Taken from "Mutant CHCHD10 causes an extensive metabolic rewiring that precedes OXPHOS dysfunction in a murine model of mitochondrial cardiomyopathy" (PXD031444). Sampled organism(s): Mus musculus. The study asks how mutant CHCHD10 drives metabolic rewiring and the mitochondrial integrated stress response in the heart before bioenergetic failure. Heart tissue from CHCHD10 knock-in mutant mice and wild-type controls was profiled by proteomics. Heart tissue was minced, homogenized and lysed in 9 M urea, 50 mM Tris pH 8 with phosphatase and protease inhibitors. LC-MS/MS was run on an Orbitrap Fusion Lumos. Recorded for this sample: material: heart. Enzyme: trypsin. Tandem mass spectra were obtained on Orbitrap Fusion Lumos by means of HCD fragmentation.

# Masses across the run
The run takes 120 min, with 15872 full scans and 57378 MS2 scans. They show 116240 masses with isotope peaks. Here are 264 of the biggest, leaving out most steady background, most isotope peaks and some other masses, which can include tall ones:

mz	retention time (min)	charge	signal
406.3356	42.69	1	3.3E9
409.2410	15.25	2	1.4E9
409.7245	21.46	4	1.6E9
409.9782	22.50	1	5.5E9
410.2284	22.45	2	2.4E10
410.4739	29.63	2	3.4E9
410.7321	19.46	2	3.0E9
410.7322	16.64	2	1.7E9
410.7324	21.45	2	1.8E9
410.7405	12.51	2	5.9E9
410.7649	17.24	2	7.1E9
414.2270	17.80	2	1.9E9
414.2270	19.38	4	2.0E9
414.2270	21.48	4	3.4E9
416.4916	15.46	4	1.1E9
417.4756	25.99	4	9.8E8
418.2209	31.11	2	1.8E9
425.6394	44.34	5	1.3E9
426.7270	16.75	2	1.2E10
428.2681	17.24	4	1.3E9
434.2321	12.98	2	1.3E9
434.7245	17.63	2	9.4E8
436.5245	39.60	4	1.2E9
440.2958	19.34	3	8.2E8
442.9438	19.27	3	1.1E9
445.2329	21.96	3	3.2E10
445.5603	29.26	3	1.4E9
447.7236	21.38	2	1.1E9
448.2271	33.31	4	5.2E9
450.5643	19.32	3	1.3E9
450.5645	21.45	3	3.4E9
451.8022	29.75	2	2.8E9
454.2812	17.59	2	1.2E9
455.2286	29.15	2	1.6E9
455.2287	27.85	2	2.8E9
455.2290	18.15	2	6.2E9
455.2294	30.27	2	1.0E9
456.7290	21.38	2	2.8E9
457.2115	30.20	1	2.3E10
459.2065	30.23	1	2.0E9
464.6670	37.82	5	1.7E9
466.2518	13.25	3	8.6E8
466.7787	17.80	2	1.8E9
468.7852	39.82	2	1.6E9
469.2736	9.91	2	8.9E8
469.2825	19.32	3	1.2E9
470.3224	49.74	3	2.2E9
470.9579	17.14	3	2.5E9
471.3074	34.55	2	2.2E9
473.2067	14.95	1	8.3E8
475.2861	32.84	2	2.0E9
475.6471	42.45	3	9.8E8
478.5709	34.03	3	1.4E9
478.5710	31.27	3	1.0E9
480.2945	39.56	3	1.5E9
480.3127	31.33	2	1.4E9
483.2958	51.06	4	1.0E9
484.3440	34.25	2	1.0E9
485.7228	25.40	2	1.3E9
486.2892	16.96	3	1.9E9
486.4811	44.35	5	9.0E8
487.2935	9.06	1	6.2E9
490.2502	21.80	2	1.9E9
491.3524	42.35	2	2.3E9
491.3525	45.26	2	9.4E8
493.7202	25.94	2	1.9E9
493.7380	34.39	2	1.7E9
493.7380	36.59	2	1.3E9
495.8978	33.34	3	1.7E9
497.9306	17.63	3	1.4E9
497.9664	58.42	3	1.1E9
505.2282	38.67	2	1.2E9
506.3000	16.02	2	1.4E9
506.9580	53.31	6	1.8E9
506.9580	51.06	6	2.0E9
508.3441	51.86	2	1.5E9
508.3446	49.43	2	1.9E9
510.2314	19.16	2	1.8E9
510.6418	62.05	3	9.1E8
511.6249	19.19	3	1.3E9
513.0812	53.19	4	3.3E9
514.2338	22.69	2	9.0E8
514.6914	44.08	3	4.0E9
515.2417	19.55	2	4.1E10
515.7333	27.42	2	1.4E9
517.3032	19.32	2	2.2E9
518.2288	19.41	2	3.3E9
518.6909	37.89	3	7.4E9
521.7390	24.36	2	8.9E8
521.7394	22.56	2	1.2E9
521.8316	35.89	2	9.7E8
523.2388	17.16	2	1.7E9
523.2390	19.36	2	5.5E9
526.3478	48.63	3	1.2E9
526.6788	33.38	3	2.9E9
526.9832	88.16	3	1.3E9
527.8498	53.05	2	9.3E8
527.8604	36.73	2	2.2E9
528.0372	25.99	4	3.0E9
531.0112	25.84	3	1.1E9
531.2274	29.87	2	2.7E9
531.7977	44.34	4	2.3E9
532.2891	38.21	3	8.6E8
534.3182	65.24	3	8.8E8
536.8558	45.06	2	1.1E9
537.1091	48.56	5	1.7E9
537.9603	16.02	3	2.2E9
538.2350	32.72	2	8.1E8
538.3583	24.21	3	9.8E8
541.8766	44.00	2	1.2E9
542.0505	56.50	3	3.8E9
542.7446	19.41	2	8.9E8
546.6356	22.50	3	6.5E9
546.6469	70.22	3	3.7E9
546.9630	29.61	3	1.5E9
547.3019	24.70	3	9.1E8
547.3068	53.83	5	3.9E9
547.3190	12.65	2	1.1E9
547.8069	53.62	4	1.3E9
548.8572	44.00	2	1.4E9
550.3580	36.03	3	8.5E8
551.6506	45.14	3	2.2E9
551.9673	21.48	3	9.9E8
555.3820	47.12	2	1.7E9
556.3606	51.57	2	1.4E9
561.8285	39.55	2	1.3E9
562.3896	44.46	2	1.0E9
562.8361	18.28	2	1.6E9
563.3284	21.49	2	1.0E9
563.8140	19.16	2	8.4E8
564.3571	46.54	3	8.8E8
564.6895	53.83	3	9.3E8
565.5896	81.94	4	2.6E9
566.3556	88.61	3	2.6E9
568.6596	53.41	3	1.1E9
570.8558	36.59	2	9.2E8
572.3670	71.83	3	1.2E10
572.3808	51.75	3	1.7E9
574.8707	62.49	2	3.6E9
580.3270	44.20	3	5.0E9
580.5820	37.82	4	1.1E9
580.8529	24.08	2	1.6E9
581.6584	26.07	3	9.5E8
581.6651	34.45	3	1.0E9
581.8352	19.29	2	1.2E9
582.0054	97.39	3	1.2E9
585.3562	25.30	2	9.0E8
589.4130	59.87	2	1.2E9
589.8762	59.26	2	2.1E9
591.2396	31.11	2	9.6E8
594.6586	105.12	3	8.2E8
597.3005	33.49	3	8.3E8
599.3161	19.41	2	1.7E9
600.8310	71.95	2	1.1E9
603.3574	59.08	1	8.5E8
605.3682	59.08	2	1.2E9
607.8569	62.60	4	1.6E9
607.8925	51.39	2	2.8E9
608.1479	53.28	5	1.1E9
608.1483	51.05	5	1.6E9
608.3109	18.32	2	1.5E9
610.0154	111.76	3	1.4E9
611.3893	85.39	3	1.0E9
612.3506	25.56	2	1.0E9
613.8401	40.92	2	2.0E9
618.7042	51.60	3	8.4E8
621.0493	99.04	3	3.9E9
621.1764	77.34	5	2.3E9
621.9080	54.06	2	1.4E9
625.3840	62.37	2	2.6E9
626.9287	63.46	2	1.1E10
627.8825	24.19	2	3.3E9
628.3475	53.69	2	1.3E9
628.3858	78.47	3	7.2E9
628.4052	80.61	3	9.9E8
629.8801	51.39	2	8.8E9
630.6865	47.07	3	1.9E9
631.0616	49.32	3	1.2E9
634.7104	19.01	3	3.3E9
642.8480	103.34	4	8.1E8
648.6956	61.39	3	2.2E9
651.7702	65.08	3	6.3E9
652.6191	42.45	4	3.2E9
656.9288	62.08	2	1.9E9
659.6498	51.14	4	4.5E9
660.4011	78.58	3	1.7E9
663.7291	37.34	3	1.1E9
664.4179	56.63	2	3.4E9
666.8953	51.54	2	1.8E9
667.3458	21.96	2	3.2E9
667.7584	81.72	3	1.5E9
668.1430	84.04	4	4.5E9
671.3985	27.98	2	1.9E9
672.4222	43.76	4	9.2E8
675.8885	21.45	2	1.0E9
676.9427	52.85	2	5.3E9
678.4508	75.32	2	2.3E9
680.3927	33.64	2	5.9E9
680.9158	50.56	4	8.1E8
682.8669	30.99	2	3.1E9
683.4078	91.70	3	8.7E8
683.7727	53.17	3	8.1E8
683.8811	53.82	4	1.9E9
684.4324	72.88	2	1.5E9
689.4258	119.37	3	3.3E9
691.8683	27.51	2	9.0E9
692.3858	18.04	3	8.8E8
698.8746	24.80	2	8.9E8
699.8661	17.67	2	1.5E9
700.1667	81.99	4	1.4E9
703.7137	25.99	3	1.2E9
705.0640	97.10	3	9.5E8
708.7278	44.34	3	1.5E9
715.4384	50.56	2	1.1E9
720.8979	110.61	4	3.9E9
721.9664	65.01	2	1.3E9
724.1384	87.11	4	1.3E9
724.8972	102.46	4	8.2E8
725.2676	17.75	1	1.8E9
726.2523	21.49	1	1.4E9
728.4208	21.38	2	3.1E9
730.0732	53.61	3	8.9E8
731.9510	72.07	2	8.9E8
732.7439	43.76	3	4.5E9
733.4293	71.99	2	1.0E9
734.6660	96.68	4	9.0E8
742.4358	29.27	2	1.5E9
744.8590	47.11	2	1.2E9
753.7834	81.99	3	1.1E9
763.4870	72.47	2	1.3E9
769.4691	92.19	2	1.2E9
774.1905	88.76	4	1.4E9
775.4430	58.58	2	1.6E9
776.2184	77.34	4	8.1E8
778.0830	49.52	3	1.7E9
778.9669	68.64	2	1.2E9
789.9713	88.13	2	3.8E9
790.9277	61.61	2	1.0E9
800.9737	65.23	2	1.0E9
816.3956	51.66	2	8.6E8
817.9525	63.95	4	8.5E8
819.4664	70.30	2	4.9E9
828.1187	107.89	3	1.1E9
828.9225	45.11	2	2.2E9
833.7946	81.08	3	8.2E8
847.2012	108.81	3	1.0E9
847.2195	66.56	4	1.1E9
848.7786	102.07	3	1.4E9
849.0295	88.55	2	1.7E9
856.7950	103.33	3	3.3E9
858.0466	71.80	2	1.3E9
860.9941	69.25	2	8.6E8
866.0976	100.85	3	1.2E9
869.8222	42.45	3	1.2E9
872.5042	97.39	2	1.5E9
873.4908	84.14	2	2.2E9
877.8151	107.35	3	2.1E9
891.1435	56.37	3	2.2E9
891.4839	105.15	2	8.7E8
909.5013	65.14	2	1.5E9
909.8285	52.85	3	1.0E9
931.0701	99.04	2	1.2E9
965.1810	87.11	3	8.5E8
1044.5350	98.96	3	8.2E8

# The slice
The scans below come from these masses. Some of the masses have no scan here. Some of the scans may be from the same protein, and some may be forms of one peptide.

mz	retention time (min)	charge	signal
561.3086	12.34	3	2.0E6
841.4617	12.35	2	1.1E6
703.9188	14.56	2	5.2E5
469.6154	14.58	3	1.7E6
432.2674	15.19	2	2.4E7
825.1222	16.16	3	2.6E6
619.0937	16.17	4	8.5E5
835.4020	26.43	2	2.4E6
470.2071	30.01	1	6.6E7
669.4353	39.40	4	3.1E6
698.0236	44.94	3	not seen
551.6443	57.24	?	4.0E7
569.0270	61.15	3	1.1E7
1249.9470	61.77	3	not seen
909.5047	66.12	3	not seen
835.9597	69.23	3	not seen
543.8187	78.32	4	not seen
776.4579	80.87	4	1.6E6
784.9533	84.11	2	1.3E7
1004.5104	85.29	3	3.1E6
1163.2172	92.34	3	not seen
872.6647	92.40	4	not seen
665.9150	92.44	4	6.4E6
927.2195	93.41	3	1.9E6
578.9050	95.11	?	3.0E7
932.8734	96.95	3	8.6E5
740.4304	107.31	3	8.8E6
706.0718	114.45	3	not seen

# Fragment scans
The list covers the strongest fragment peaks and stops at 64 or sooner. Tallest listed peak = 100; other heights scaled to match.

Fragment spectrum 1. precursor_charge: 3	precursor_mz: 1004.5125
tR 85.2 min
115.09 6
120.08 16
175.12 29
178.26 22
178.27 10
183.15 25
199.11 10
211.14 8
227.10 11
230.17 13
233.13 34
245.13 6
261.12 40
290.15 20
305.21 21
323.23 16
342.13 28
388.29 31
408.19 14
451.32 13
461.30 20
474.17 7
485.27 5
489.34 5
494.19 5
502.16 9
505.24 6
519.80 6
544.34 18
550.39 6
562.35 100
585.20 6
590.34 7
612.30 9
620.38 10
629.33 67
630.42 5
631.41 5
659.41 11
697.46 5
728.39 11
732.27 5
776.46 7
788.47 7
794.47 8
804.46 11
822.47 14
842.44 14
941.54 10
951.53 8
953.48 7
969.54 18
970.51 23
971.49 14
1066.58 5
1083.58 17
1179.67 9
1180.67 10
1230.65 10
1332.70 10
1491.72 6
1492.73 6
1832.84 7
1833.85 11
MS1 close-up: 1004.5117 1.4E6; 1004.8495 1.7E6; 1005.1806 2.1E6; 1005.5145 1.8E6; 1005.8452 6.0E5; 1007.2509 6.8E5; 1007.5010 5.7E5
Marked peaks:
175.12	y(1)+ +R
290.15	y(2)+ +D
629.33	y(5)+ +PLE
728.39	y(6)+ +V
842.44	y(7)+ +N
1083.58	y(9)+ +IQ
1230.65	y(10)+ +F
1491.72	y(12)+ +C[Carbamidomethyl]T
1832.84	y(15)+ +PED
562.35	b(2)+ +EK[TMTpro]
659.41	b(3)+ +P
822.47	b(4)+ +Y
969.54	b(5)+ +F
485.27	b(5)++
1066.58	b(6)+ +P
1179.67	b(7)+ +I
590.34	b(7)++
612.30	y(5)-NH3+
953.48	y(8)-NH3+
544.34	b(2)-H2O+
804.46	b(4)-H2O+
951.53	b(5)-H2O+
631.41	a(3)+
794.47	a(4)+
941.54	a(5)+
183.15	internal-PI-CO
199.11	internal-PE-CO
211.14	internal-PI
227.10	internal-PE
233.13	internal-PY-CO
245.13	internal-FP
261.12	internal-PY
342.13	internal-PED
408.19	internal-PYF
502.16	internal-PEDC[Carbamidomethyl]
505.24	internal-PYFP
120.08	F immonium
305.21	tag ion
1180.67	b(7)+ isotope
1492.73	y(12)+ isotope
1833.85	y(15)+ isotope
Peptide matches:
* EK[TMTpro]PYFPIPEDC[Carbamidomethyl]TFIQNVPLEDR (99%)
From: Heterogeneous nuclear ribonucleoprotein U (Hnrnpu, Q8VEK3)

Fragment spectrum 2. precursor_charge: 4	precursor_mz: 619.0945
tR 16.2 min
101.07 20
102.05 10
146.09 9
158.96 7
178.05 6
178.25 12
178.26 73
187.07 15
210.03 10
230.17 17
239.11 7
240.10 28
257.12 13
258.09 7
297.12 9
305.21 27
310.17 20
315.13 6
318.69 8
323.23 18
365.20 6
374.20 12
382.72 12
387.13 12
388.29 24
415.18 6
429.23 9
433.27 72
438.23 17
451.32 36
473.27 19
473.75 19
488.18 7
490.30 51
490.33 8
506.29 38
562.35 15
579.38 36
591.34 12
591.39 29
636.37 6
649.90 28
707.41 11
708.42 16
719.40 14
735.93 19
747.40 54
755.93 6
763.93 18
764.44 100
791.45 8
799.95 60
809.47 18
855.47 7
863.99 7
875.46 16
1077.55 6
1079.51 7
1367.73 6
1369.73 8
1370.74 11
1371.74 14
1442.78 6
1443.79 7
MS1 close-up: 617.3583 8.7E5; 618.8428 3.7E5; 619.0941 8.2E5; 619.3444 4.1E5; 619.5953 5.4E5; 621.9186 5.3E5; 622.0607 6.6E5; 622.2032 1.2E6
Marked peaks:
451.32	y(1)+ +K[TMTpro]
579.38	y(2)+ +Q
708.42	y(3)+ +E
809.47	y(4)+ +T
649.90	y(6)++ +GK[TMTpro]
707.41	y(7)++ +D
735.93	y(8)++ +G
764.44	y(9)++ +G
799.95	y(10)++ +A
863.99	y(11)++ +Q
433.27	b(1)+ +[TMTpro]-Q
490.30	b(2)+ +G
747.40	b(4)+ +Q[Deamidated]Q
875.46	b(5)+ +Q
562.35	y(2)-NH3+
791.45	y(4)-H2O+
755.93	y(9)-NH3++
855.47	y(11)-NH3++
473.27	b(2)-NH3+
591.34	a(3)+
719.40	a(4)+
187.07	internal-GQ[Deamidated]
257.12	internal-QQ
315.13	internal-GQ[Deamidated]Q
490.33	internal-GK[TMTpro]
101.07	Q immonium
102.05	E immonium
305.21	tag ion
Peptide matches:
* [TMTpro]-QGQ[Deamidated]QQAGGDGK[TMTpro]TEQK[TMTpro] (75%)
* [TMTpro]-QGQQ[Deamidated]QAGGDGK[TMTpro]TEQK[TMTpro] (25%)
The site of the modification is ambiguous.
From: Heterogeneous nuclear ribonucleoprotein U (Hnrnpu, Q8VEK3)

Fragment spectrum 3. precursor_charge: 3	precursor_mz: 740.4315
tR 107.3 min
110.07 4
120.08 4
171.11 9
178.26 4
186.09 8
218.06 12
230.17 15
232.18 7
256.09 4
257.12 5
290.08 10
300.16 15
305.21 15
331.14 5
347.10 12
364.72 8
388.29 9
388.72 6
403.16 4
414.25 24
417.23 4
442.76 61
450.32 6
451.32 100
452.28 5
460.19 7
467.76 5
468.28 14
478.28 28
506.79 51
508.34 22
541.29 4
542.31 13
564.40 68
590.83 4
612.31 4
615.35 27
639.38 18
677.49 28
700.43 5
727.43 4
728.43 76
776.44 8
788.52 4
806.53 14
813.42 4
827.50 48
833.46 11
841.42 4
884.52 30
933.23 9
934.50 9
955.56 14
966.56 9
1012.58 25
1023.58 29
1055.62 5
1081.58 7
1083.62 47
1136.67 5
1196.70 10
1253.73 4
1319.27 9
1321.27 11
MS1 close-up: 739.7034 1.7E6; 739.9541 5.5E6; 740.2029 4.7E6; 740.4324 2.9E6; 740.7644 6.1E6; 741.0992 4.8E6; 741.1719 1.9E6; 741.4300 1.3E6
Marked peaks:
451.32	y(1)+ +K[TMTpro]
564.40	y(2)+ +L
677.49	y(3)+ +L
806.53	y(4)+ +E
966.56	y(5)+ +C[Carbamidomethyl]
1023.58	y(6)+ +G
1136.67	y(7)+ +I
468.28	b(1)+ +[TMTpro]-Y
615.35	b(2)+ +F
728.43	b(3)+ +L
827.50	b(4)+ +V
884.52	b(5)+ +G
955.56	b(6)+ +A
1012.58	b(7)+ +G
1083.62	b(8)+ +A
1196.70	b(9)+ +I
1253.73	b(10)+ +G
788.52	y(4)-H2O+
700.43	a(3)+
1055.62	a(8)+
171.11	internal-IG
186.09	internal-GAG
218.06	internal-GC[Carbamidomethyl]
257.12	internal-GAGA
290.08	internal-C[Carbamidomethyl]E
331.14	internal-IGC[Carbamidomethyl]
347.10	internal-GC[Carbamidomethyl]E
403.16	internal-C[Carbamidomethyl]EL
460.19	internal-IGC[Carbamidomethyl]E
120.08	F immonium
305.21	tag ion
Peptide matches:
* [TMTpro]-YFLVGAGAIGC[Carbamidomethyl]ELLK[TMTpro] (99%)
From: Ubiquitin-like modifier-activating enzyme 1 (Uba1, Q02053) (or a close relative)

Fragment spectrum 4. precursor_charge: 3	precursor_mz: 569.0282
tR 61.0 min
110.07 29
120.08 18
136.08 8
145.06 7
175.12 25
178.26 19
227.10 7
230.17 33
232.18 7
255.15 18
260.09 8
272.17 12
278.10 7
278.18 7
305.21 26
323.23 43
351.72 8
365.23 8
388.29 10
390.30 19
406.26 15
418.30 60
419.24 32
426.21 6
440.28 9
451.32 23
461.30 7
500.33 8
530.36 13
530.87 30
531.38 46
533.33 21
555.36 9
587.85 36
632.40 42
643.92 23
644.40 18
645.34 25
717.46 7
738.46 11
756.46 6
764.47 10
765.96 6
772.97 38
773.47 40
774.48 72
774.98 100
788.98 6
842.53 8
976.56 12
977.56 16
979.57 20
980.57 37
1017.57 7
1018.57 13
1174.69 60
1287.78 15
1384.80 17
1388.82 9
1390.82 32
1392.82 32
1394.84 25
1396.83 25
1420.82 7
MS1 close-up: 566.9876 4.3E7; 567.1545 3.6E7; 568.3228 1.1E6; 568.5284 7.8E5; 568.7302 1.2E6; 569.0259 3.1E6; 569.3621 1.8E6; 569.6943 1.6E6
Marked peaks:
175.12	y(1)+ +R
272.17	y(2)+ +P
419.24	y(3)+ +F
645.34	y(5)+ +PE
1174.69	y(7)+ +PK[TMTpro]
587.85	y(7)++
1287.78	y(8)+ +I
644.40	y(8)++
418.30	b(1)+ +[TMTpro]-I
531.38	b(2)+ +I
530.87	b(4)++ +PK[TMTpro]
643.92	b(6)++ +PE
717.46	b(7)++ +F
255.15	y(2)-NH3+
390.30	a(1)+
756.46	internal-PK[TMTpro]PE
120.08	F immonium
305.21	tag ion
Peptide matches:
* [TMTpro]-IIPK[TMTpro]PEFPR (99%)
From: Large ribosomal subunit protein uL24m (Mrpl24, Q9CQ06)

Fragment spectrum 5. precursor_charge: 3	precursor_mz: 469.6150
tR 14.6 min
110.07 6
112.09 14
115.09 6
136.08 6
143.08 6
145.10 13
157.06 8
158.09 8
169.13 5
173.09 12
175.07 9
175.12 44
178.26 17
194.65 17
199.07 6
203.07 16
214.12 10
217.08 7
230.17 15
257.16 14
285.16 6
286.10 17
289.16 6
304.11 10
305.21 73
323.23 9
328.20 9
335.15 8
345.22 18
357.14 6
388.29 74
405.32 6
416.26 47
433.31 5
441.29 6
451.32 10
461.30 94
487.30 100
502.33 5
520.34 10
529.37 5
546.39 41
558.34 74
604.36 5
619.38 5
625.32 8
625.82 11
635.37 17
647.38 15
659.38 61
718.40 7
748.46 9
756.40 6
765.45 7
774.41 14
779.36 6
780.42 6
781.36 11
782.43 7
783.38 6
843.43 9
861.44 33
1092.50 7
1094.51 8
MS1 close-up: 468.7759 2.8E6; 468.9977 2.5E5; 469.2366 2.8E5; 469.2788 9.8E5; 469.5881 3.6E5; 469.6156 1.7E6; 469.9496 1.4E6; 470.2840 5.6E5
Marked peaks:
175.12	y(1)+ +R
345.22	y(3)+ +AV
416.26	y(4)+ +A
487.30	y(5)+ +A
558.34	y(6)+ +A
659.38	y(7)+ +T
774.41	y(8)+ +D
861.44	y(9)+ +S
647.38	y(10)++ +K[TMTpro]
546.39	b(2)+ +LK[TMTpro]
158.09	y(1)-NH3+
257.16	y(2)-NH3+
328.20	y(3)-NH3+
756.40	y(8)-H2O+
843.43	y(9)-H2O+
529.37	b(2)-NH3+
115.09	internal-AA-CO
143.08	internal-AA
145.10	internal-TA-CO
173.09	internal-TA
175.07	internal-SD-CO
199.07	internal-DT-H2O
203.07	internal-SD
214.12	internal-AAA
217.08	internal-DT
285.16	internal-AAAA
286.10	internal-SDT-H2O
304.11	internal-SDT
502.33	internal-K[TMTpro]S-H2O
520.34	internal-K[TMTpro]S
635.37	internal-K[TMTpro]SD
112.09	R-NH3 immonium
305.21	tag ion
Peptide matches:
* LK[TMTpro]SDTAAAAVR (99%)
From: Ubiquitin-like modifier-activating enzyme 1 (Uba1, Q02053)

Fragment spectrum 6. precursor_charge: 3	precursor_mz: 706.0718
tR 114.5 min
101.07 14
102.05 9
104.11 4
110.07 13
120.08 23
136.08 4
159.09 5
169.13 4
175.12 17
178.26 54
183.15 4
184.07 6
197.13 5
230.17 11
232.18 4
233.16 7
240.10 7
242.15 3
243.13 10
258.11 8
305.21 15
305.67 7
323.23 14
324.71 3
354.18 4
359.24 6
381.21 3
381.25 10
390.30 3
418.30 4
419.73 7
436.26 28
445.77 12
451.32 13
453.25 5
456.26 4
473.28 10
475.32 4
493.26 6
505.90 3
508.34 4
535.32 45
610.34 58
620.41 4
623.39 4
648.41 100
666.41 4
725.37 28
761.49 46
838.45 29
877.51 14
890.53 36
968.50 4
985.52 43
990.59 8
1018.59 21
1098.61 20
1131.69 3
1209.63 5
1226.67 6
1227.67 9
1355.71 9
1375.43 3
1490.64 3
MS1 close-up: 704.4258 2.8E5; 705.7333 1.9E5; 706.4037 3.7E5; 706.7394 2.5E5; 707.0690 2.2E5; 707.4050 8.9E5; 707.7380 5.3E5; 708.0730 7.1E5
Marked peaks:
175.12	y(1)+ +R
359.24	y(3)+ +AL
473.28	y(4)+ +N
610.34	y(5)+ +H
305.67	y(5)++
725.37	y(6)+ +D
838.45	y(7)+ +L
419.73	y(7)++
985.52	y(8)+ +F
493.26	y(8)++
1098.61	y(9)+ +L
1226.67	y(10)+ +Q
1355.71	y(11)+ +E
436.26	b(1)+ +[TMTpro]-M
535.32	b(2)+ +V
648.41	b(3)+ +L
761.49	b(4)+ +L
890.53	b(5)+ +E
1018.59	b(6)+ +Q
1131.69	b(7)+ +L
456.26	y(4)-NH3+
354.18	y(6)-H2O++
968.50	y(8)-NH3+
1209.63	y(10)-NH3+
620.41	a(3)+
990.59	a(6)+
240.10	internal-EQ-H2O
242.15	internal-QL
243.13	internal-LE
258.11	internal-EQ
101.07	Q immonium
102.05	E immonium
110.07	H immonium
120.08	F immonium
305.21	tag ion
1227.67	y(10)+ isotope
Peptide matches:
* [TMTpro]-MVLLEQLFLDHNALR (99%)
From: Platelet glycoprotein V (Gp5, O08742)

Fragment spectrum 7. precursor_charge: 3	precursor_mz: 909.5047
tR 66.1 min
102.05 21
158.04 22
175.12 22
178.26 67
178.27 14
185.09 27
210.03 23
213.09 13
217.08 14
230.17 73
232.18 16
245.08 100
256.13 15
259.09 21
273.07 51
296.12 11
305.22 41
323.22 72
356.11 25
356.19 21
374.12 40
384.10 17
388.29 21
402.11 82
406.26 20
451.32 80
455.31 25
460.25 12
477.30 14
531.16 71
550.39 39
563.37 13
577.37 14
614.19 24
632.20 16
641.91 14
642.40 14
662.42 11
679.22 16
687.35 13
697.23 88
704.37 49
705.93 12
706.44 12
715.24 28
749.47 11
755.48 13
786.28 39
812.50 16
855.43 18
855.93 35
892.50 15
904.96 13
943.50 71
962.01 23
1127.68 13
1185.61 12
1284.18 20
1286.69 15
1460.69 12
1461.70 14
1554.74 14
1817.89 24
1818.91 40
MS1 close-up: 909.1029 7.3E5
Marked peaks:
175.12	y(1)+ +R
460.25	y(4)+ +SPT
704.37	y(6)+ +PF
943.50	y(9)+ +PAA
1185.61	y(11)+ +NQ
1460.69	y(14)+ +GSM
1817.89	y(17)+ +PFL
406.26	b(1)+ +[TMTpro]-T
477.30	b(2)+ +A
455.31	b(3)++ +K[TMTpro]
577.37	b(5)++ +PF
662.42	b(7)++ +LG
705.93	b(8)++ +S
892.50	b(11)++ +MNQ
356.19	y(3)-NH3+
687.35	y(6)-NH3+
305.22	tag ion
706.44	b(8)++ isotope
1461.70	y(14)+ isotope
1818.91	y(17)+ isotope
Peptide matches:
* [TMTpro]-TAK[TMTpro]PFLGSMNQPAAPFSPTR (99%)
From: Synaptopodin-2 (Synpo2, Q91YE8)

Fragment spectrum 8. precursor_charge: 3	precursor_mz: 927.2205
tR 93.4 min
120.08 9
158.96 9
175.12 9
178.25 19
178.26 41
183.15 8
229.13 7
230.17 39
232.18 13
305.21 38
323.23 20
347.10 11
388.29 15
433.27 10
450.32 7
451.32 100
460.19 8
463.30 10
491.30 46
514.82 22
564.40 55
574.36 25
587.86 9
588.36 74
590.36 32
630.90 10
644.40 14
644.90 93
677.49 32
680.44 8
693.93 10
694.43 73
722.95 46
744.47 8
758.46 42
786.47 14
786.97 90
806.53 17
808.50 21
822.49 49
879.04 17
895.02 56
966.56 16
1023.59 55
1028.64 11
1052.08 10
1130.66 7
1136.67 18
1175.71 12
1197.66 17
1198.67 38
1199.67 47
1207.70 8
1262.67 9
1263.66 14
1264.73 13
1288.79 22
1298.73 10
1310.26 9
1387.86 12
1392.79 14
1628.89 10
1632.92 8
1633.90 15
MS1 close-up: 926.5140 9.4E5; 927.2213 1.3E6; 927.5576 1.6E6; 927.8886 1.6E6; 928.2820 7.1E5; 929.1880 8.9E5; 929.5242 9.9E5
Compared with scan 3, this peptide measures about 560.37 Da heavier. Shared peaks include that scan's y(1)+, y(2)+, y(3)+, y(4)+, y(5)+, y(6)+ and y(7)+. Moved by the same mass: scan 3's b(1)+ to 1028.64 (b(3)+ here), b(2)+ to 1175.71 (b(4)+ here), b(3)+ to 1288.79 (b(5)+ here), b(4)+ to 1387.86 (b(6)+ here).
Marked peaks:
451.32	y(1)+ +K[TMTpro]
564.40	y(2)+ +L
677.49	y(3)+ +L
806.53	y(4)+ +E
966.56	y(5)+ +C[Carbamidomethyl]
1023.59	y(6)+ +G
1136.67	y(7)+ +I
1207.70	y(8)+ +A
1264.73	y(9)+ +G
1392.79	y(11)+ +GA
433.27	b(1)+ +[TMTpro]-Q
1028.64	b(3)+ +K[TMTpro]Y
514.82	b(3)++
1175.71	b(4)+ +F
588.36	b(4)++
1288.79	b(5)+ +L
644.90	b(5)++
1387.86	b(6)+ +V
694.43	b(6)++
722.95	b(7)++ +G
758.46	b(8)++ +A
786.97	b(9)++ +G
822.49	b(10)++ +A
879.04	b(11)++ +I
1052.08	b(14)++ +GC[Carbamidomethyl]E
347.10	internal-GC[Carbamidomethyl]E
460.19	internal-IGC[Carbamidomethyl]E
120.08	F immonium
305.21	tag ion
Peptide matches:
* [TMTpro]-QK[TMTpro]YFLVGAGAIGC[Carbamidomethyl]ELLK[TMTpro] (99%)
From: Ubiquitin-like modifier-activating enzyme 1 (Uba1, Q02053) (or a close relative)

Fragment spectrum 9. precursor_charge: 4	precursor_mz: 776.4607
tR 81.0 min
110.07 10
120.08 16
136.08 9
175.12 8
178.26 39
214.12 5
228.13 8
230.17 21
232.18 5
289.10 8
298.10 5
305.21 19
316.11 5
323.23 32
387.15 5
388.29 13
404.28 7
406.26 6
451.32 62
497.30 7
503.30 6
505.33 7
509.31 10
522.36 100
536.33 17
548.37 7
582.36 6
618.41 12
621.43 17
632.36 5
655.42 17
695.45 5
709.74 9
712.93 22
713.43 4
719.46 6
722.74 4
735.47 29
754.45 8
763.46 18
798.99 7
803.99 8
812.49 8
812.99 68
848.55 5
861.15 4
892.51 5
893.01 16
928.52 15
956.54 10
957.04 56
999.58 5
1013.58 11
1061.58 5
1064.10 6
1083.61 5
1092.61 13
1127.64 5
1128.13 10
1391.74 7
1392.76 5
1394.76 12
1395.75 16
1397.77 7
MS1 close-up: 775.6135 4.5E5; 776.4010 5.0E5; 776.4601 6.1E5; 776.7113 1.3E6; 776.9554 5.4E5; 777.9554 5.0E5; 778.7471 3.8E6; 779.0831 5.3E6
Marked peaks:
451.32	y(1)+ +K[TMTpro]
522.36	y(2)+ +A
621.43	y(3)+ +V
735.47	y(4)+ +N
848.55	y(5)+ +I
406.26	b(1)+ +[TMTpro]-T
505.33	b(2)+ +V
618.41	b(3)+ +L
719.46	b(4)+ +T
655.42	b(7)++ +GTK[TMTpro]
712.93	b(8)++ +D
763.46	b(9)++ +T
812.99	b(10)++ +V
893.01	b(11)++ +C[Carbamidomethyl]
928.52	b(12)++ +A
957.04	b(13)++ +G
1013.58	b(14)++ +L
1064.10	b(15)++ +T
1092.61	b(16)++ +G
1128.13	b(17)++ +A
754.45	b(9)-H2O++
803.99	b(10)-H2O++
1083.61	b(16)-H2O++
214.12	internal-NV
228.13	internal-IN
289.10	internal-C[Carbamidomethyl]AG
305.21	tag ion
Peptide matches:
* [TMTpro]-TVLTGTK[TMTpro]DTVC[Carbamidomethyl]AGLTGAINVAK[TMTpro] (99%)
From: Perilipin-4 (Plin4, O88492)

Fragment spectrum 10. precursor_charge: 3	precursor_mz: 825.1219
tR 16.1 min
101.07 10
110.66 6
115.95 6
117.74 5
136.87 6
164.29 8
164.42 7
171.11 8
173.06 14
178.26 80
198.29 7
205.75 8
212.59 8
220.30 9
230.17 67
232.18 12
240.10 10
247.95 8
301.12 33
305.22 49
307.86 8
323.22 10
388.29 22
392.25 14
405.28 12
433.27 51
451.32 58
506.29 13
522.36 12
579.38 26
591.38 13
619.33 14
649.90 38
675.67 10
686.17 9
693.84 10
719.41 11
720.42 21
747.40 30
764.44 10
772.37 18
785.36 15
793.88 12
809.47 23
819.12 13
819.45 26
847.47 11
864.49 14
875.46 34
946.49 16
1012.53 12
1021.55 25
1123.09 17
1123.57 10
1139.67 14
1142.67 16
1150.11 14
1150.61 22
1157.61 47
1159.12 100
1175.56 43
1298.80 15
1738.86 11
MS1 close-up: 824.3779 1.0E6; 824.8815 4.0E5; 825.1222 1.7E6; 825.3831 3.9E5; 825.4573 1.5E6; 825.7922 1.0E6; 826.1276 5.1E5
Marked peaks:
451.32	y(1)+ +K[TMTpro]
579.38	y(2)+ +Q
809.47	y(4)+ +TE
1298.80	y(6)+ +GK[TMTpro]
649.90	y(6)++
764.44	y(9)++ +GGD
433.27	b(1)+ +[TMTpro]-Q
619.33	b(3)+ +GQ[Deamidated]
747.40	b(4)+ +Q
875.46	b(5)+ +Q
946.49	b(6)+ +A
1175.56	b(9)+ +GGD
1012.53	y(14)-NH3++
405.28	a(1)+
819.12	precursor-H2O+++
819.45	precursor-NH3+++
301.12	internal-AGGD
591.38	internal-GK[TMTpro]T
720.42	internal-GK[TMTpro]TE
101.07	Q immonium
305.22	tag ion
Peptide matches:
* [TMTpro]-QGQ[Deamidated]QQAGGDGK[TMTpro]TEQK[TMTpro] (90%)
From: Heterogeneous nuclear ribonucleoprotein U (Hnrnpu, Q8VEK3)

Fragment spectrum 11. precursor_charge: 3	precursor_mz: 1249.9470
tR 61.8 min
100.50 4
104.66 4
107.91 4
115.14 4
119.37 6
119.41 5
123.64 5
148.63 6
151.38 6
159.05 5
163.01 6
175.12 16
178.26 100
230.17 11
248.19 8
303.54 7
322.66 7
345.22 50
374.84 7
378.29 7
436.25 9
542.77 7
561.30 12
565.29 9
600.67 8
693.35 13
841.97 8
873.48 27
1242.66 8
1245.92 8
Marked peaks:
175.12	y(1)+ +R
345.22	y(3)+ +GL
561.30	y(5)+ +TD
873.48	y(8)+ +ALQ
436.25	b(1)+ +[TMTpro]-M
565.29	b(2)+ +E
693.35	b(3)+ +Q
Peptide matches:
* [TMTpro]-MEQFTAQNEEEK[TMTpro]TGGMAGGGPDALQTDGLR at M+1 (40%)
* [TMTpro]-MEQFTAQN[Deamidated]EEEK[TMTpro]TGGMAGGGPDALQTDGLR (15%)
Either deamidation, or the instrument picked a heavier isotope.
From: Synaptopodin-2 (Synpo2, Q91YE8), if the peptide is right

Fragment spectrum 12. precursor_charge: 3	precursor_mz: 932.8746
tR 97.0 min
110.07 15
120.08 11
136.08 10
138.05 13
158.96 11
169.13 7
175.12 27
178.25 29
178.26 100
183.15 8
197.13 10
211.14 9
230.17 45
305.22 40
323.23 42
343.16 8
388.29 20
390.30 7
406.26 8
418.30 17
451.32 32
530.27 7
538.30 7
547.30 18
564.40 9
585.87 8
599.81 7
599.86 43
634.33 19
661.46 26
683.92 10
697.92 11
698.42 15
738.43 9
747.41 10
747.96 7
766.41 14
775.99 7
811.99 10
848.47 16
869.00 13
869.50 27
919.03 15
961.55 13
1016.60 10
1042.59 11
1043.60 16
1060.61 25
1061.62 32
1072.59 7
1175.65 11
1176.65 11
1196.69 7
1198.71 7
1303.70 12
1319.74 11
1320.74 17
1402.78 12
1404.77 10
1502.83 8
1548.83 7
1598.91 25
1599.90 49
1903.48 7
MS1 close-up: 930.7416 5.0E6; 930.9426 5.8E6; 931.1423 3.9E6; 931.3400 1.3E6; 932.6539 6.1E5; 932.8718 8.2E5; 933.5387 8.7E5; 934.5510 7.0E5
Marked peaks:
175.12	y(1)+ +R
547.30	y(4)+ +PFQ
634.33	y(5)+ +S
747.41	y(6)+ +I
848.47	y(7)+ +T
961.55	y(8)+ +L
1060.61	y(9)+ +V
1175.65	y(10)+ +D
1303.70	y(11)+ +Q
1402.78	y(12)+ +V
406.26	b(1)+ +[TMTpro]-T
766.41	b(4)+ +SC[Carbamidomethyl]L
1198.71	b(5)+ +K[TMTpro]
599.86	b(5)++
697.92	b(7)++ +PV
869.00	b(10)++ +VQD
530.27	y(4)-NH3+
1043.60	y(9)-NH3+
343.16	internal-VQD
120.08	F immonium
305.22	tag ion
698.42	b(7)++ isotope
869.50	b(10)++ isotope
1061.62	y(9)+ isotope
1176.65	y(10)+ isotope
Peptide matches:
* [TMTpro]-TSC[Carbamidomethyl]LK[TMTpro]PVVQDVLTISPFQR (99%)
From: Complement component C6 (C6, E9Q6D8)

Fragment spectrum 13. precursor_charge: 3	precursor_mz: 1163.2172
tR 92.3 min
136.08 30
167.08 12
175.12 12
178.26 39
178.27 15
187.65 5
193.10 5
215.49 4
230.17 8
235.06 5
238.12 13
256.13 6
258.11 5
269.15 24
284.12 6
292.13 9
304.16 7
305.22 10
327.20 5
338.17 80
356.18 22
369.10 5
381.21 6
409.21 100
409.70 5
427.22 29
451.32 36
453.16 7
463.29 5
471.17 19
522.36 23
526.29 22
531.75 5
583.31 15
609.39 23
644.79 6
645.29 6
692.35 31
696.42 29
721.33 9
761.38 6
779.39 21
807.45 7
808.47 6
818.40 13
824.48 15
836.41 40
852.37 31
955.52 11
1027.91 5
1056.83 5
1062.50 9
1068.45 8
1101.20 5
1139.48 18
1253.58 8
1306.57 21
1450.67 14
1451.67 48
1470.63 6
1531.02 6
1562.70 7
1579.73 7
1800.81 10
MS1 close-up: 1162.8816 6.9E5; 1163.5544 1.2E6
Marked peaks:
451.32	y(1)+ +K[TMTpro]
522.36	y(2)+ +A
609.39	y(3)+ +S
696.42	y(4)+ +S
824.48	y(5)+ +Q
955.52	y(6)+ +M
463.29	b(2)+ +[TMTpro]-GT
692.35	b(5)+ +GGD
779.39	b(6)+ +S
836.41	b(7)+ +G
1062.50	b(9)+ +PE
1306.57	b(11)+ +ED
807.45	y(5)-NH3+
761.38	b(6)-H2O+
818.40	b(7)-H2O+
258.11	internal-GAE
284.12	internal-GPE
471.17	internal-PEED
136.08	Y immonium
305.22	tag ion
Peptide matches:
* [TMTpro]-GTGGDSGPEEDYLSLGAEAC[Carbamidomethyl]NFMQSSAK[TMTpro] at M+1 (85%)
From: Synaptopodin-2 (Synpo2, Q91YE8)

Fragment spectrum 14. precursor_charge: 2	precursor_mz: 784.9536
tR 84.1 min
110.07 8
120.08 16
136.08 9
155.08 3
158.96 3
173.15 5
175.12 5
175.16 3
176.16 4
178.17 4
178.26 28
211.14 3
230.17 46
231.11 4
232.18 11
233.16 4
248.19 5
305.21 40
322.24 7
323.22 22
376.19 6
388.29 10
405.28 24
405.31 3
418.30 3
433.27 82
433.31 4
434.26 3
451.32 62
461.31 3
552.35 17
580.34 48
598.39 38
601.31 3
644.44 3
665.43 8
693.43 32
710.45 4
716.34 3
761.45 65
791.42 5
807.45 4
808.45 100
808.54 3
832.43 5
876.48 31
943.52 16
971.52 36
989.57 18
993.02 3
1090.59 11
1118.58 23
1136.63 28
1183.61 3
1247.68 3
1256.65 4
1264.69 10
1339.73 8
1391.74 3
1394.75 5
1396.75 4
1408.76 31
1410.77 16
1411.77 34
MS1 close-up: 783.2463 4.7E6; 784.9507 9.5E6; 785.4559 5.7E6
Marked peaks:
451.32	y(1)+ +K[TMTpro]
598.39	y(2)+ +F
761.45	y(3)+ +Y
876.48	y(4)+ +D
989.57	y(5)+ +L
1136.63	y(6)+ +F
433.27	b(1)+ +[TMTpro]-Q
580.34	b(2)+ +F
693.43	b(3)+ +L
808.45	b(4)+ +D
971.52	b(5)+ +Y
1118.58	b(6)+ +F
433.31	y(1)-H2O+
791.42	b(4)-NH3+
405.28	a(1)+
552.35	a(2)+
665.43	a(3)+
943.52	a(5)+
1090.59	a(6)+
376.19	internal-FLD
120.08	F immonium
136.08	Y immonium
305.21	tag ion
Peptide matches:
* [TMTpro]-QFLDYFK[TMTpro] (99%)
From: Ubiquitin-like modifier-activating enzyme 1 (Uba1, Q02053) (or a close relative)

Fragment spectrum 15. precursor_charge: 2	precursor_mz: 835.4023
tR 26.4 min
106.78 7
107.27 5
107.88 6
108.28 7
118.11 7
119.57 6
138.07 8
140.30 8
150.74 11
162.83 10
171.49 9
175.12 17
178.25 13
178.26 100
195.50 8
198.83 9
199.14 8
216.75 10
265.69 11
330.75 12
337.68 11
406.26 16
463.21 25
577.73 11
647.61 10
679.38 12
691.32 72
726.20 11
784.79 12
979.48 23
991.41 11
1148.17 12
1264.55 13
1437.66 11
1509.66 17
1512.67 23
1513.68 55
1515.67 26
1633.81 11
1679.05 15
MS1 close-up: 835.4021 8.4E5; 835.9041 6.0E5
Marked peaks:
175.12	y(1)+ +R
463.21	y(3)+ +C[Carbamidomethyl]Q
691.32	y(5)+ +VE
1264.55	y(10)+
406.26	b(1)+ +[TMTpro]-T
679.38	b(3)+ +WS
979.48	b(6)+ +QGD
Peptide matches:
* [TMTpro]-TWSQGDVEC[Carbamidomethyl]QR (99%)
From: Complement component C6 (C6, E9Q6D8)

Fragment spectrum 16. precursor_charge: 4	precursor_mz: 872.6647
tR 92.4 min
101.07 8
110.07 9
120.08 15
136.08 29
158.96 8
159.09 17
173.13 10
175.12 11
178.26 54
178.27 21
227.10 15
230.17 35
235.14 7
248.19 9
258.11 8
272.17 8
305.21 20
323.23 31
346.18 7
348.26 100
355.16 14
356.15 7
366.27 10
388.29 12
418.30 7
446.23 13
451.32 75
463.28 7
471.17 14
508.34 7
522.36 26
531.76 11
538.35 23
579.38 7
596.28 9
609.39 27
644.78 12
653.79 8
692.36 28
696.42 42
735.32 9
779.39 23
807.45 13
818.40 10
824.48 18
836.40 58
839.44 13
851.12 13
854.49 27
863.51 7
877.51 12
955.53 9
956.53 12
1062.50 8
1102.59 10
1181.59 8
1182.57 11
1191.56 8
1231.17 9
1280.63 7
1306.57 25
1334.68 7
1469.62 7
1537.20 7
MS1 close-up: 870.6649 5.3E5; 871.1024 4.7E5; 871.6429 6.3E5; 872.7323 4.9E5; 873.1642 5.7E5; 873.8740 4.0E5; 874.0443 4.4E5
Marked peaks:
451.32	y(1)+ +K[TMTpro]
522.36	y(2)+ +A
609.39	y(3)+ +S
696.42	y(4)+ +S
824.48	y(5)+ +Q
955.53	y(6)+ +M
1102.59	y(7)+ +F
463.28	b(2)+ +[TMTpro]-GT
692.36	b(5)+ +GGD
779.39	b(6)+ +S
836.40	b(7)+ +G
1062.50	b(9)+ +PE
1191.56	b(10)+ +E
1306.57	b(11)+ +D
1469.62	b(12)+ +Y
807.45	y(5)-NH3+
818.40	b(7)-H2O+
258.11	internal-GAE
356.15	internal-PEE
471.17	internal-PEED
101.07	Q immonium
120.08	F immonium
136.08	Y immonium
305.21	tag ion
956.53	y(6)+ isotope
Peptide matches:
* [TMTpro]-GTGGDSGPEEDYLSLGAEAC[Carbamidomethyl]NFMQSSAK[TMTpro] at M+1 (95%)
From: Synaptopodin-2 (Synpo2, Q91YE8)

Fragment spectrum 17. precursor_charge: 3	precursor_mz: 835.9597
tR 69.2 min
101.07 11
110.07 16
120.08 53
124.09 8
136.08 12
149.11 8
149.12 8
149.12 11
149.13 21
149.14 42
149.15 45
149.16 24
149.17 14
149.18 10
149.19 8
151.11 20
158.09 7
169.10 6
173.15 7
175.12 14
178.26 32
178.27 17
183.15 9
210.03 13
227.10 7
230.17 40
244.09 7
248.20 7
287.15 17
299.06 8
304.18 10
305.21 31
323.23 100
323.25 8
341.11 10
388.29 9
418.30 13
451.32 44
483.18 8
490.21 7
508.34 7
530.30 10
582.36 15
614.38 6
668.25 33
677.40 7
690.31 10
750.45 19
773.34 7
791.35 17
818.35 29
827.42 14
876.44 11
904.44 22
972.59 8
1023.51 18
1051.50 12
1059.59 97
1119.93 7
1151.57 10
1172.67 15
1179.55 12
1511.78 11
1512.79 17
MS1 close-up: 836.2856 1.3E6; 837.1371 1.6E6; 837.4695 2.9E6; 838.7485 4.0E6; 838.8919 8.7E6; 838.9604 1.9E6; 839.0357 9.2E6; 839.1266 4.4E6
Marked peaks: -
Peptide matches: unidentified

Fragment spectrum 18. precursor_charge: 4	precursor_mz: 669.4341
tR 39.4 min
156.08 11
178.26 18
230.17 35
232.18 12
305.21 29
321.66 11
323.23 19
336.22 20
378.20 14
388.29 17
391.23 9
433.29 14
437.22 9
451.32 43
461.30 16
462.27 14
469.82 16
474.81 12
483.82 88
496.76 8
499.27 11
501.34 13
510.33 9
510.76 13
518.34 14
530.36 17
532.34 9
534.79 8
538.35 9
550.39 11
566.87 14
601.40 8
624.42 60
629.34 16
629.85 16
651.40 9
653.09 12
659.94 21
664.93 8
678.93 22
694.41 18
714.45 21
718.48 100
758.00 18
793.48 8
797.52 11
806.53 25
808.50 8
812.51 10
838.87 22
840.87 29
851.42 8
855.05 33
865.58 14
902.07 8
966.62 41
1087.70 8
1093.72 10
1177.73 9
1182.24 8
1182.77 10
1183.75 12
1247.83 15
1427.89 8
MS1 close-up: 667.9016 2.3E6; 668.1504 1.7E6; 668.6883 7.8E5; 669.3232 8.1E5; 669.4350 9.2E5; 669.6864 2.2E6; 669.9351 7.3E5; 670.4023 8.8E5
Marked peaks:
451.32	y(1)+ +K[TMTpro]
550.39	y(2)+ +V
718.48	y(4)+ +PA
1247.83	y(6)+ +PK[TMTpro]
624.42	y(6)++
659.94	y(7)++ +A
758.00	y(9)++ +PV
806.53	y(10)++ +P
855.05	y(11)++ +P
865.58	b(2)+ +[TMTpro]-QK[TMTpro]
433.29	b(2)++
966.62	b(3)+ +T
483.82	b(3)++
532.34	b(4)++ +P
678.93	b(7)++ +PPV
1427.89	b(8)+ +A
714.45	b(8)++
653.09	b(10)+++ +PK[TMTpro]
474.81	b(3)-H2O++
664.93	precursor-H2O++++
391.23	internal-PPPV
462.27	internal-PPPVA
530.36	internal-PK[TMTpro]
601.40	internal-APK[TMTpro]
797.52	internal-PVAPK[TMTpro]
305.21	tag ion
Peptide matches:
* [TMTpro]-QK[TMTpro]TPPPVAPK[TMTpro]PAVK[TMTpro] (99%)
From: Synaptopodin-2 (Synpo2, Q91YE8)

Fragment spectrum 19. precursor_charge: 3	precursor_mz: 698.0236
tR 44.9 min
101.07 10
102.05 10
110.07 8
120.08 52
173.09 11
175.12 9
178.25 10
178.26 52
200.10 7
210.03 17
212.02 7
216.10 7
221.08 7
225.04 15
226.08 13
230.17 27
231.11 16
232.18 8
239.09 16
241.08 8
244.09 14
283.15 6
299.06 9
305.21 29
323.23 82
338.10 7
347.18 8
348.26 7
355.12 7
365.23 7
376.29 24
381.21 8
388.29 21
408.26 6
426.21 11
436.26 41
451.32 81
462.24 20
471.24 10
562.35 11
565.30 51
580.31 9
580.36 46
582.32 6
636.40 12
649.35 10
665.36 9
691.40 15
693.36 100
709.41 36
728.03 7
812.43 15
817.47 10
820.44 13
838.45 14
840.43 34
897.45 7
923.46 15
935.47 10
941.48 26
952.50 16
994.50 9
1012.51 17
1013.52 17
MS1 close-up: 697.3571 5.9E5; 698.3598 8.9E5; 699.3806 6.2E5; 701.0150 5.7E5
Marked peaks:
451.32	y(1)+ +K[TMTpro]
580.36	y(2)+ +E
709.41	y(3)+ +E
838.45	y(4)+ +E
952.50	y(5)+ +N
436.26	b(1)+ +[TMTpro]-M
565.30	b(2)+ +E
693.36	b(3)+ +Q
840.43	b(4)+ +F
941.48	b(5)+ +T
1012.51	b(6)+ +A
562.35	y(2)-H2O+
691.40	y(3)-H2O+
820.44	y(4)-H2O+
935.47	y(5)-NH3+
923.46	b(5)-H2O+
994.50	b(6)-H2O+
408.26	a(1)+
665.36	a(3)+
812.43	a(4)+
173.09	internal-TA
200.10	internal-AQ
216.10	internal-NE-CO
226.08	internal-NE-H2O
244.09	internal-NE
101.07	Q immonium
102.05	E immonium
120.08	F immonium
305.21	tag ion
1013.52	b(6)+ isotope
Peptide matches:
* [TMTpro]-MEQFTAQNEEEK[TMTpro] (99%)
From: Synaptopodin-2 (Synpo2, Q91YE8)

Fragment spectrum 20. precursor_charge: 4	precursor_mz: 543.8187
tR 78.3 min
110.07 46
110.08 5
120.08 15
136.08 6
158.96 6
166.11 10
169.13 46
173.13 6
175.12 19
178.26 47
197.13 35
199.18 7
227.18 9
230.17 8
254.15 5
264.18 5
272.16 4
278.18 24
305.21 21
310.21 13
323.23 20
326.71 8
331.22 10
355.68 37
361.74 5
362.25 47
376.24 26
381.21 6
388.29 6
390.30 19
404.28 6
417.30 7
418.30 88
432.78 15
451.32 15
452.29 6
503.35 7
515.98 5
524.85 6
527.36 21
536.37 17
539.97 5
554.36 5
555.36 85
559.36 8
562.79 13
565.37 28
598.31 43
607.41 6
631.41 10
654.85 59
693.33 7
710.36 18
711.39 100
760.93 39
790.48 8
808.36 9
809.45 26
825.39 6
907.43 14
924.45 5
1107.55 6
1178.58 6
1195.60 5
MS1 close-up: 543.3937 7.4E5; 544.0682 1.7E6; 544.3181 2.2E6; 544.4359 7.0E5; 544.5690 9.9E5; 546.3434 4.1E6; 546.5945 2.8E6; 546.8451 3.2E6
Marked peaks:
175.12	y(1)+ +R
331.22	y(2)+ +R
166.11	y(2)++
710.36	y(5)+ +SYE
355.68	y(5)++
825.39	y(6)+ +D
924.45	y(7)+ +V
562.79	y(9)++ +SI
1195.60	y(10)+ +A
598.31	y(10)++
654.85	y(11)++ +L
711.39	y(12)++ +I
760.93	y(13)++ +V
809.45	y(14)++ +P
539.97	y(14)+++
418.30	b(1)+ +[TMTpro]-L
555.36	b(2)+ +H
278.18	b(2)++
326.71	b(3)++ +P
376.24	b(4)++ +V
432.78	b(5)++ +I
524.85	b(7)++ +LA
693.33	y(5)-NH3+
808.36	y(6)-NH3+
907.43	y(7)-NH3+
1107.55	y(9)-NH3+
1178.58	y(10)-NH3+
559.36	b(8)-H2O++
390.30	a(1)+
527.36	a(2)+
169.13	internal-PV-CO
197.13	internal-PV
199.18	internal-IL-CO
227.18	internal-IL
254.15	internal-LAS-H2O
272.16	internal-LAS
310.21	internal-PVI
110.07	H immonium
136.08	Y immonium
305.21	tag ion
Peptide matches:
* [TMTpro]-LHPVILASIVDSYERR (99%)
From: Eukaryotic translation initiation factor 3 subunit F (Eif3f, Q9DCH4)

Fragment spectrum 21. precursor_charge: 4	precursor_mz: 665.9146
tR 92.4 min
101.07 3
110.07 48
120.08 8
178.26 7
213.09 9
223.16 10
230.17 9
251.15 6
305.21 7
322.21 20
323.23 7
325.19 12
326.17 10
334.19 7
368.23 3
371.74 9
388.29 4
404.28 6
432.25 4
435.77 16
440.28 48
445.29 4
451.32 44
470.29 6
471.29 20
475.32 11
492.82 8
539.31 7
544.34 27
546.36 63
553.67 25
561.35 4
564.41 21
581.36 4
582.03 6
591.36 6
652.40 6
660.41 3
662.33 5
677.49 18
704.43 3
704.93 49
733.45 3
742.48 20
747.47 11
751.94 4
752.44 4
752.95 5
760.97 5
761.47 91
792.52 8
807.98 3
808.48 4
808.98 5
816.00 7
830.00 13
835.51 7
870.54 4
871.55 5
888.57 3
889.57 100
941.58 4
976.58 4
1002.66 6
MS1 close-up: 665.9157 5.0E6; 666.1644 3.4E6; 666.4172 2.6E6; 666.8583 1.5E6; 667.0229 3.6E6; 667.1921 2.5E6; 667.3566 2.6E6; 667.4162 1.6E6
Marked peaks: -
Peptide matches: unknown

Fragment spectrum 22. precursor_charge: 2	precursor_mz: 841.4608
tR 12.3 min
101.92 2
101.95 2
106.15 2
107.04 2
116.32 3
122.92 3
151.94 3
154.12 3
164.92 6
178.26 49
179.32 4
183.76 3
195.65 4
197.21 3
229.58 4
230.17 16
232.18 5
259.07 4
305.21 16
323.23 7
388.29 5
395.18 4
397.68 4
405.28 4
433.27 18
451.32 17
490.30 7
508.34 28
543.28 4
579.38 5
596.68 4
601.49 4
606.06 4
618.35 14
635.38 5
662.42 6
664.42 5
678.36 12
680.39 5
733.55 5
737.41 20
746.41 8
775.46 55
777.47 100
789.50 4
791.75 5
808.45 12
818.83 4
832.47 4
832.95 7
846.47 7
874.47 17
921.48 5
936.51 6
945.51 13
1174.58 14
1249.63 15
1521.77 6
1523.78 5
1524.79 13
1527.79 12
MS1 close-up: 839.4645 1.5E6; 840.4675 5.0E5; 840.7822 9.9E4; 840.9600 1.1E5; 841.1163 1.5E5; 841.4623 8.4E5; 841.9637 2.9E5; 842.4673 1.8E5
Marked peaks:
451.32	y(1)+ +K[TMTpro]
508.34	y(2)+ +G
680.39	y(4)+ +GD
737.41	y(5)+ +G
808.45	y(6)+ +A
936.51	y(7)+ +Q
433.27	b(1)+ +[TMTpro]-Q
490.30	b(2)+ +G
618.35	b(3)+ +Q
746.41	b(4)+ +Q
874.47	b(5)+ +Q
945.51	b(6)+ +A
1174.58	b(9)+ +GGD
405.28	a(1)+
846.47	a(5)+
832.95	precursor-NH3++
305.21	tag ion
Peptide matches:
* [TMTpro]-QGQQQAGGDGK[TMTpro] (99%)
From: Heterogeneous nuclear ribonucleoprotein U (Hnrnpu, Q8VEK3)

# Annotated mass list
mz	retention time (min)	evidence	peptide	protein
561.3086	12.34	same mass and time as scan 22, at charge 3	[TMTpro]-QGQQQAGGDGK[TMTpro]	Hnrnpu
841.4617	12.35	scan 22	[TMTpro]-QGQQQAGGDGK[TMTpro]	Hnrnpu
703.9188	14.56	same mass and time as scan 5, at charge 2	LK[TMTpro]SDTAAAAVR	Uba1
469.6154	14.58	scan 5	LK[TMTpro]SDTAAAAVR	Uba1
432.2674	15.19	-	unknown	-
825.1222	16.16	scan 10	[TMTpro]-QGQ[Deamidated]QQAGGDGK[TMTpro]TEQK[TMTpro]	Hnrnpu
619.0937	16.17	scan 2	[TMTpro]-QGQ[Deamidated]QQAGGDGK[TMTpro]TEQK[TMTpro] (site uncertain)	Hnrnpu
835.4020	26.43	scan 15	[TMTpro]-TWSQGDVEC[Carbamidomethyl]QR	C6
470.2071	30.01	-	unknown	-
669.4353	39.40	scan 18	[TMTpro]-QK[TMTpro]TPPPVAPK[TMTpro]PAVK[TMTpro]	Synpo2
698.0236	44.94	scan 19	[TMTpro]-MEQFTAQNEEEK[TMTpro]	Synpo2
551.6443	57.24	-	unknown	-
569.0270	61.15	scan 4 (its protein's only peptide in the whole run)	[TMTpro]-IIPK[TMTpro]PEFPR	Mrpl24 (rests on one peptide)
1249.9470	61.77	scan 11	[TMTpro]-MEQFTAQNEEEK[TMTpro]TGGMAGGGPDALQTDGLR at M+1 (only a guess)	Synpo2, if the peptide is right
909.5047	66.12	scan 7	[TMTpro]-TAK[TMTpro]PFLGSMNQPAAPFSPTR	Synpo2
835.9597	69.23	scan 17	unknown	-
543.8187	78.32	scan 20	[TMTpro]-LHPVILASIVDSYERR	Eif3f
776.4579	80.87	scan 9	[TMTpro]-TVLTGTK[TMTpro]DTVC[Carbamidomethyl]AGLTGAINVAK[TMTpro]	Plin4
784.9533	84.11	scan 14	[TMTpro]-QFLDYFK[TMTpro]	Uba1 (or a close relative)
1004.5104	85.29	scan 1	EK[TMTpro]PYFPIPEDC[Carbamidomethyl]TFIQNVPLEDR	Hnrnpu
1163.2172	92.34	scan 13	[TMTpro]-GTGGDSGPEEDYLSLGAEAC[Carbamidomethyl]NFMQSSAK[TMTpro] at M+1	Synpo2
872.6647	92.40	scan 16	[TMTpro]-GTGGDSGPEEDYLSLGAEAC[Carbamidomethyl]NFMQSSAK[TMTpro] at M+1	Synpo2
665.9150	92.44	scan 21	unknown	-
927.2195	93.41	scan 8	[TMTpro]-QK[TMTpro]YFLVGAGAIGC[Carbamidomethyl]ELLK[TMTpro]	Uba1 (or a close relative)
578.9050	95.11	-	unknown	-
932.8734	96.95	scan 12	[TMTpro]-TSC[Carbamidomethyl]LK[TMTpro]PVVQDVLTISPFQR	C6
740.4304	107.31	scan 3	[TMTpro]-YFLVGAGAIGC[Carbamidomethyl]ELLK[TMTpro]	Uba1 (or a close relative)
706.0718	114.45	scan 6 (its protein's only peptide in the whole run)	[TMTpro]-MVLLEQLFLDHNALR	Gp5 (rests on one peptide)

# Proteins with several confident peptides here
- Scans 1, 2, 10 and 22: 3 peptides of Heterogeneous nuclear ribonucleoprotein U (Hnrnpu, Q8VEK3). These scans cover residues 200-214 and 439-460 of its 800 residues.
- Scans 3, 5, 8 and 14: 4 peptides of Ubiquitin-like modifier-activating enzyme 1 (Uba1, Q02053). These scans cover residues 469-485, 527-537 and 974-980 of its 1058 residues. 3 of the peptides could also come from a close relative.
- Scans 7, 13, 16, 18 and 19: 4 peptides of Synaptopodin-2 (Synpo2, Q91YE8). These scans cover residues 495-506, 580-599 and 714-755 of its 1087 residues. Scan 11 may belong here too.
- Scans 12 and 15: 2 peptides of Complement component C6 (C6, E9Q6D8). These scans cover residues 691-720 of its 934 residues.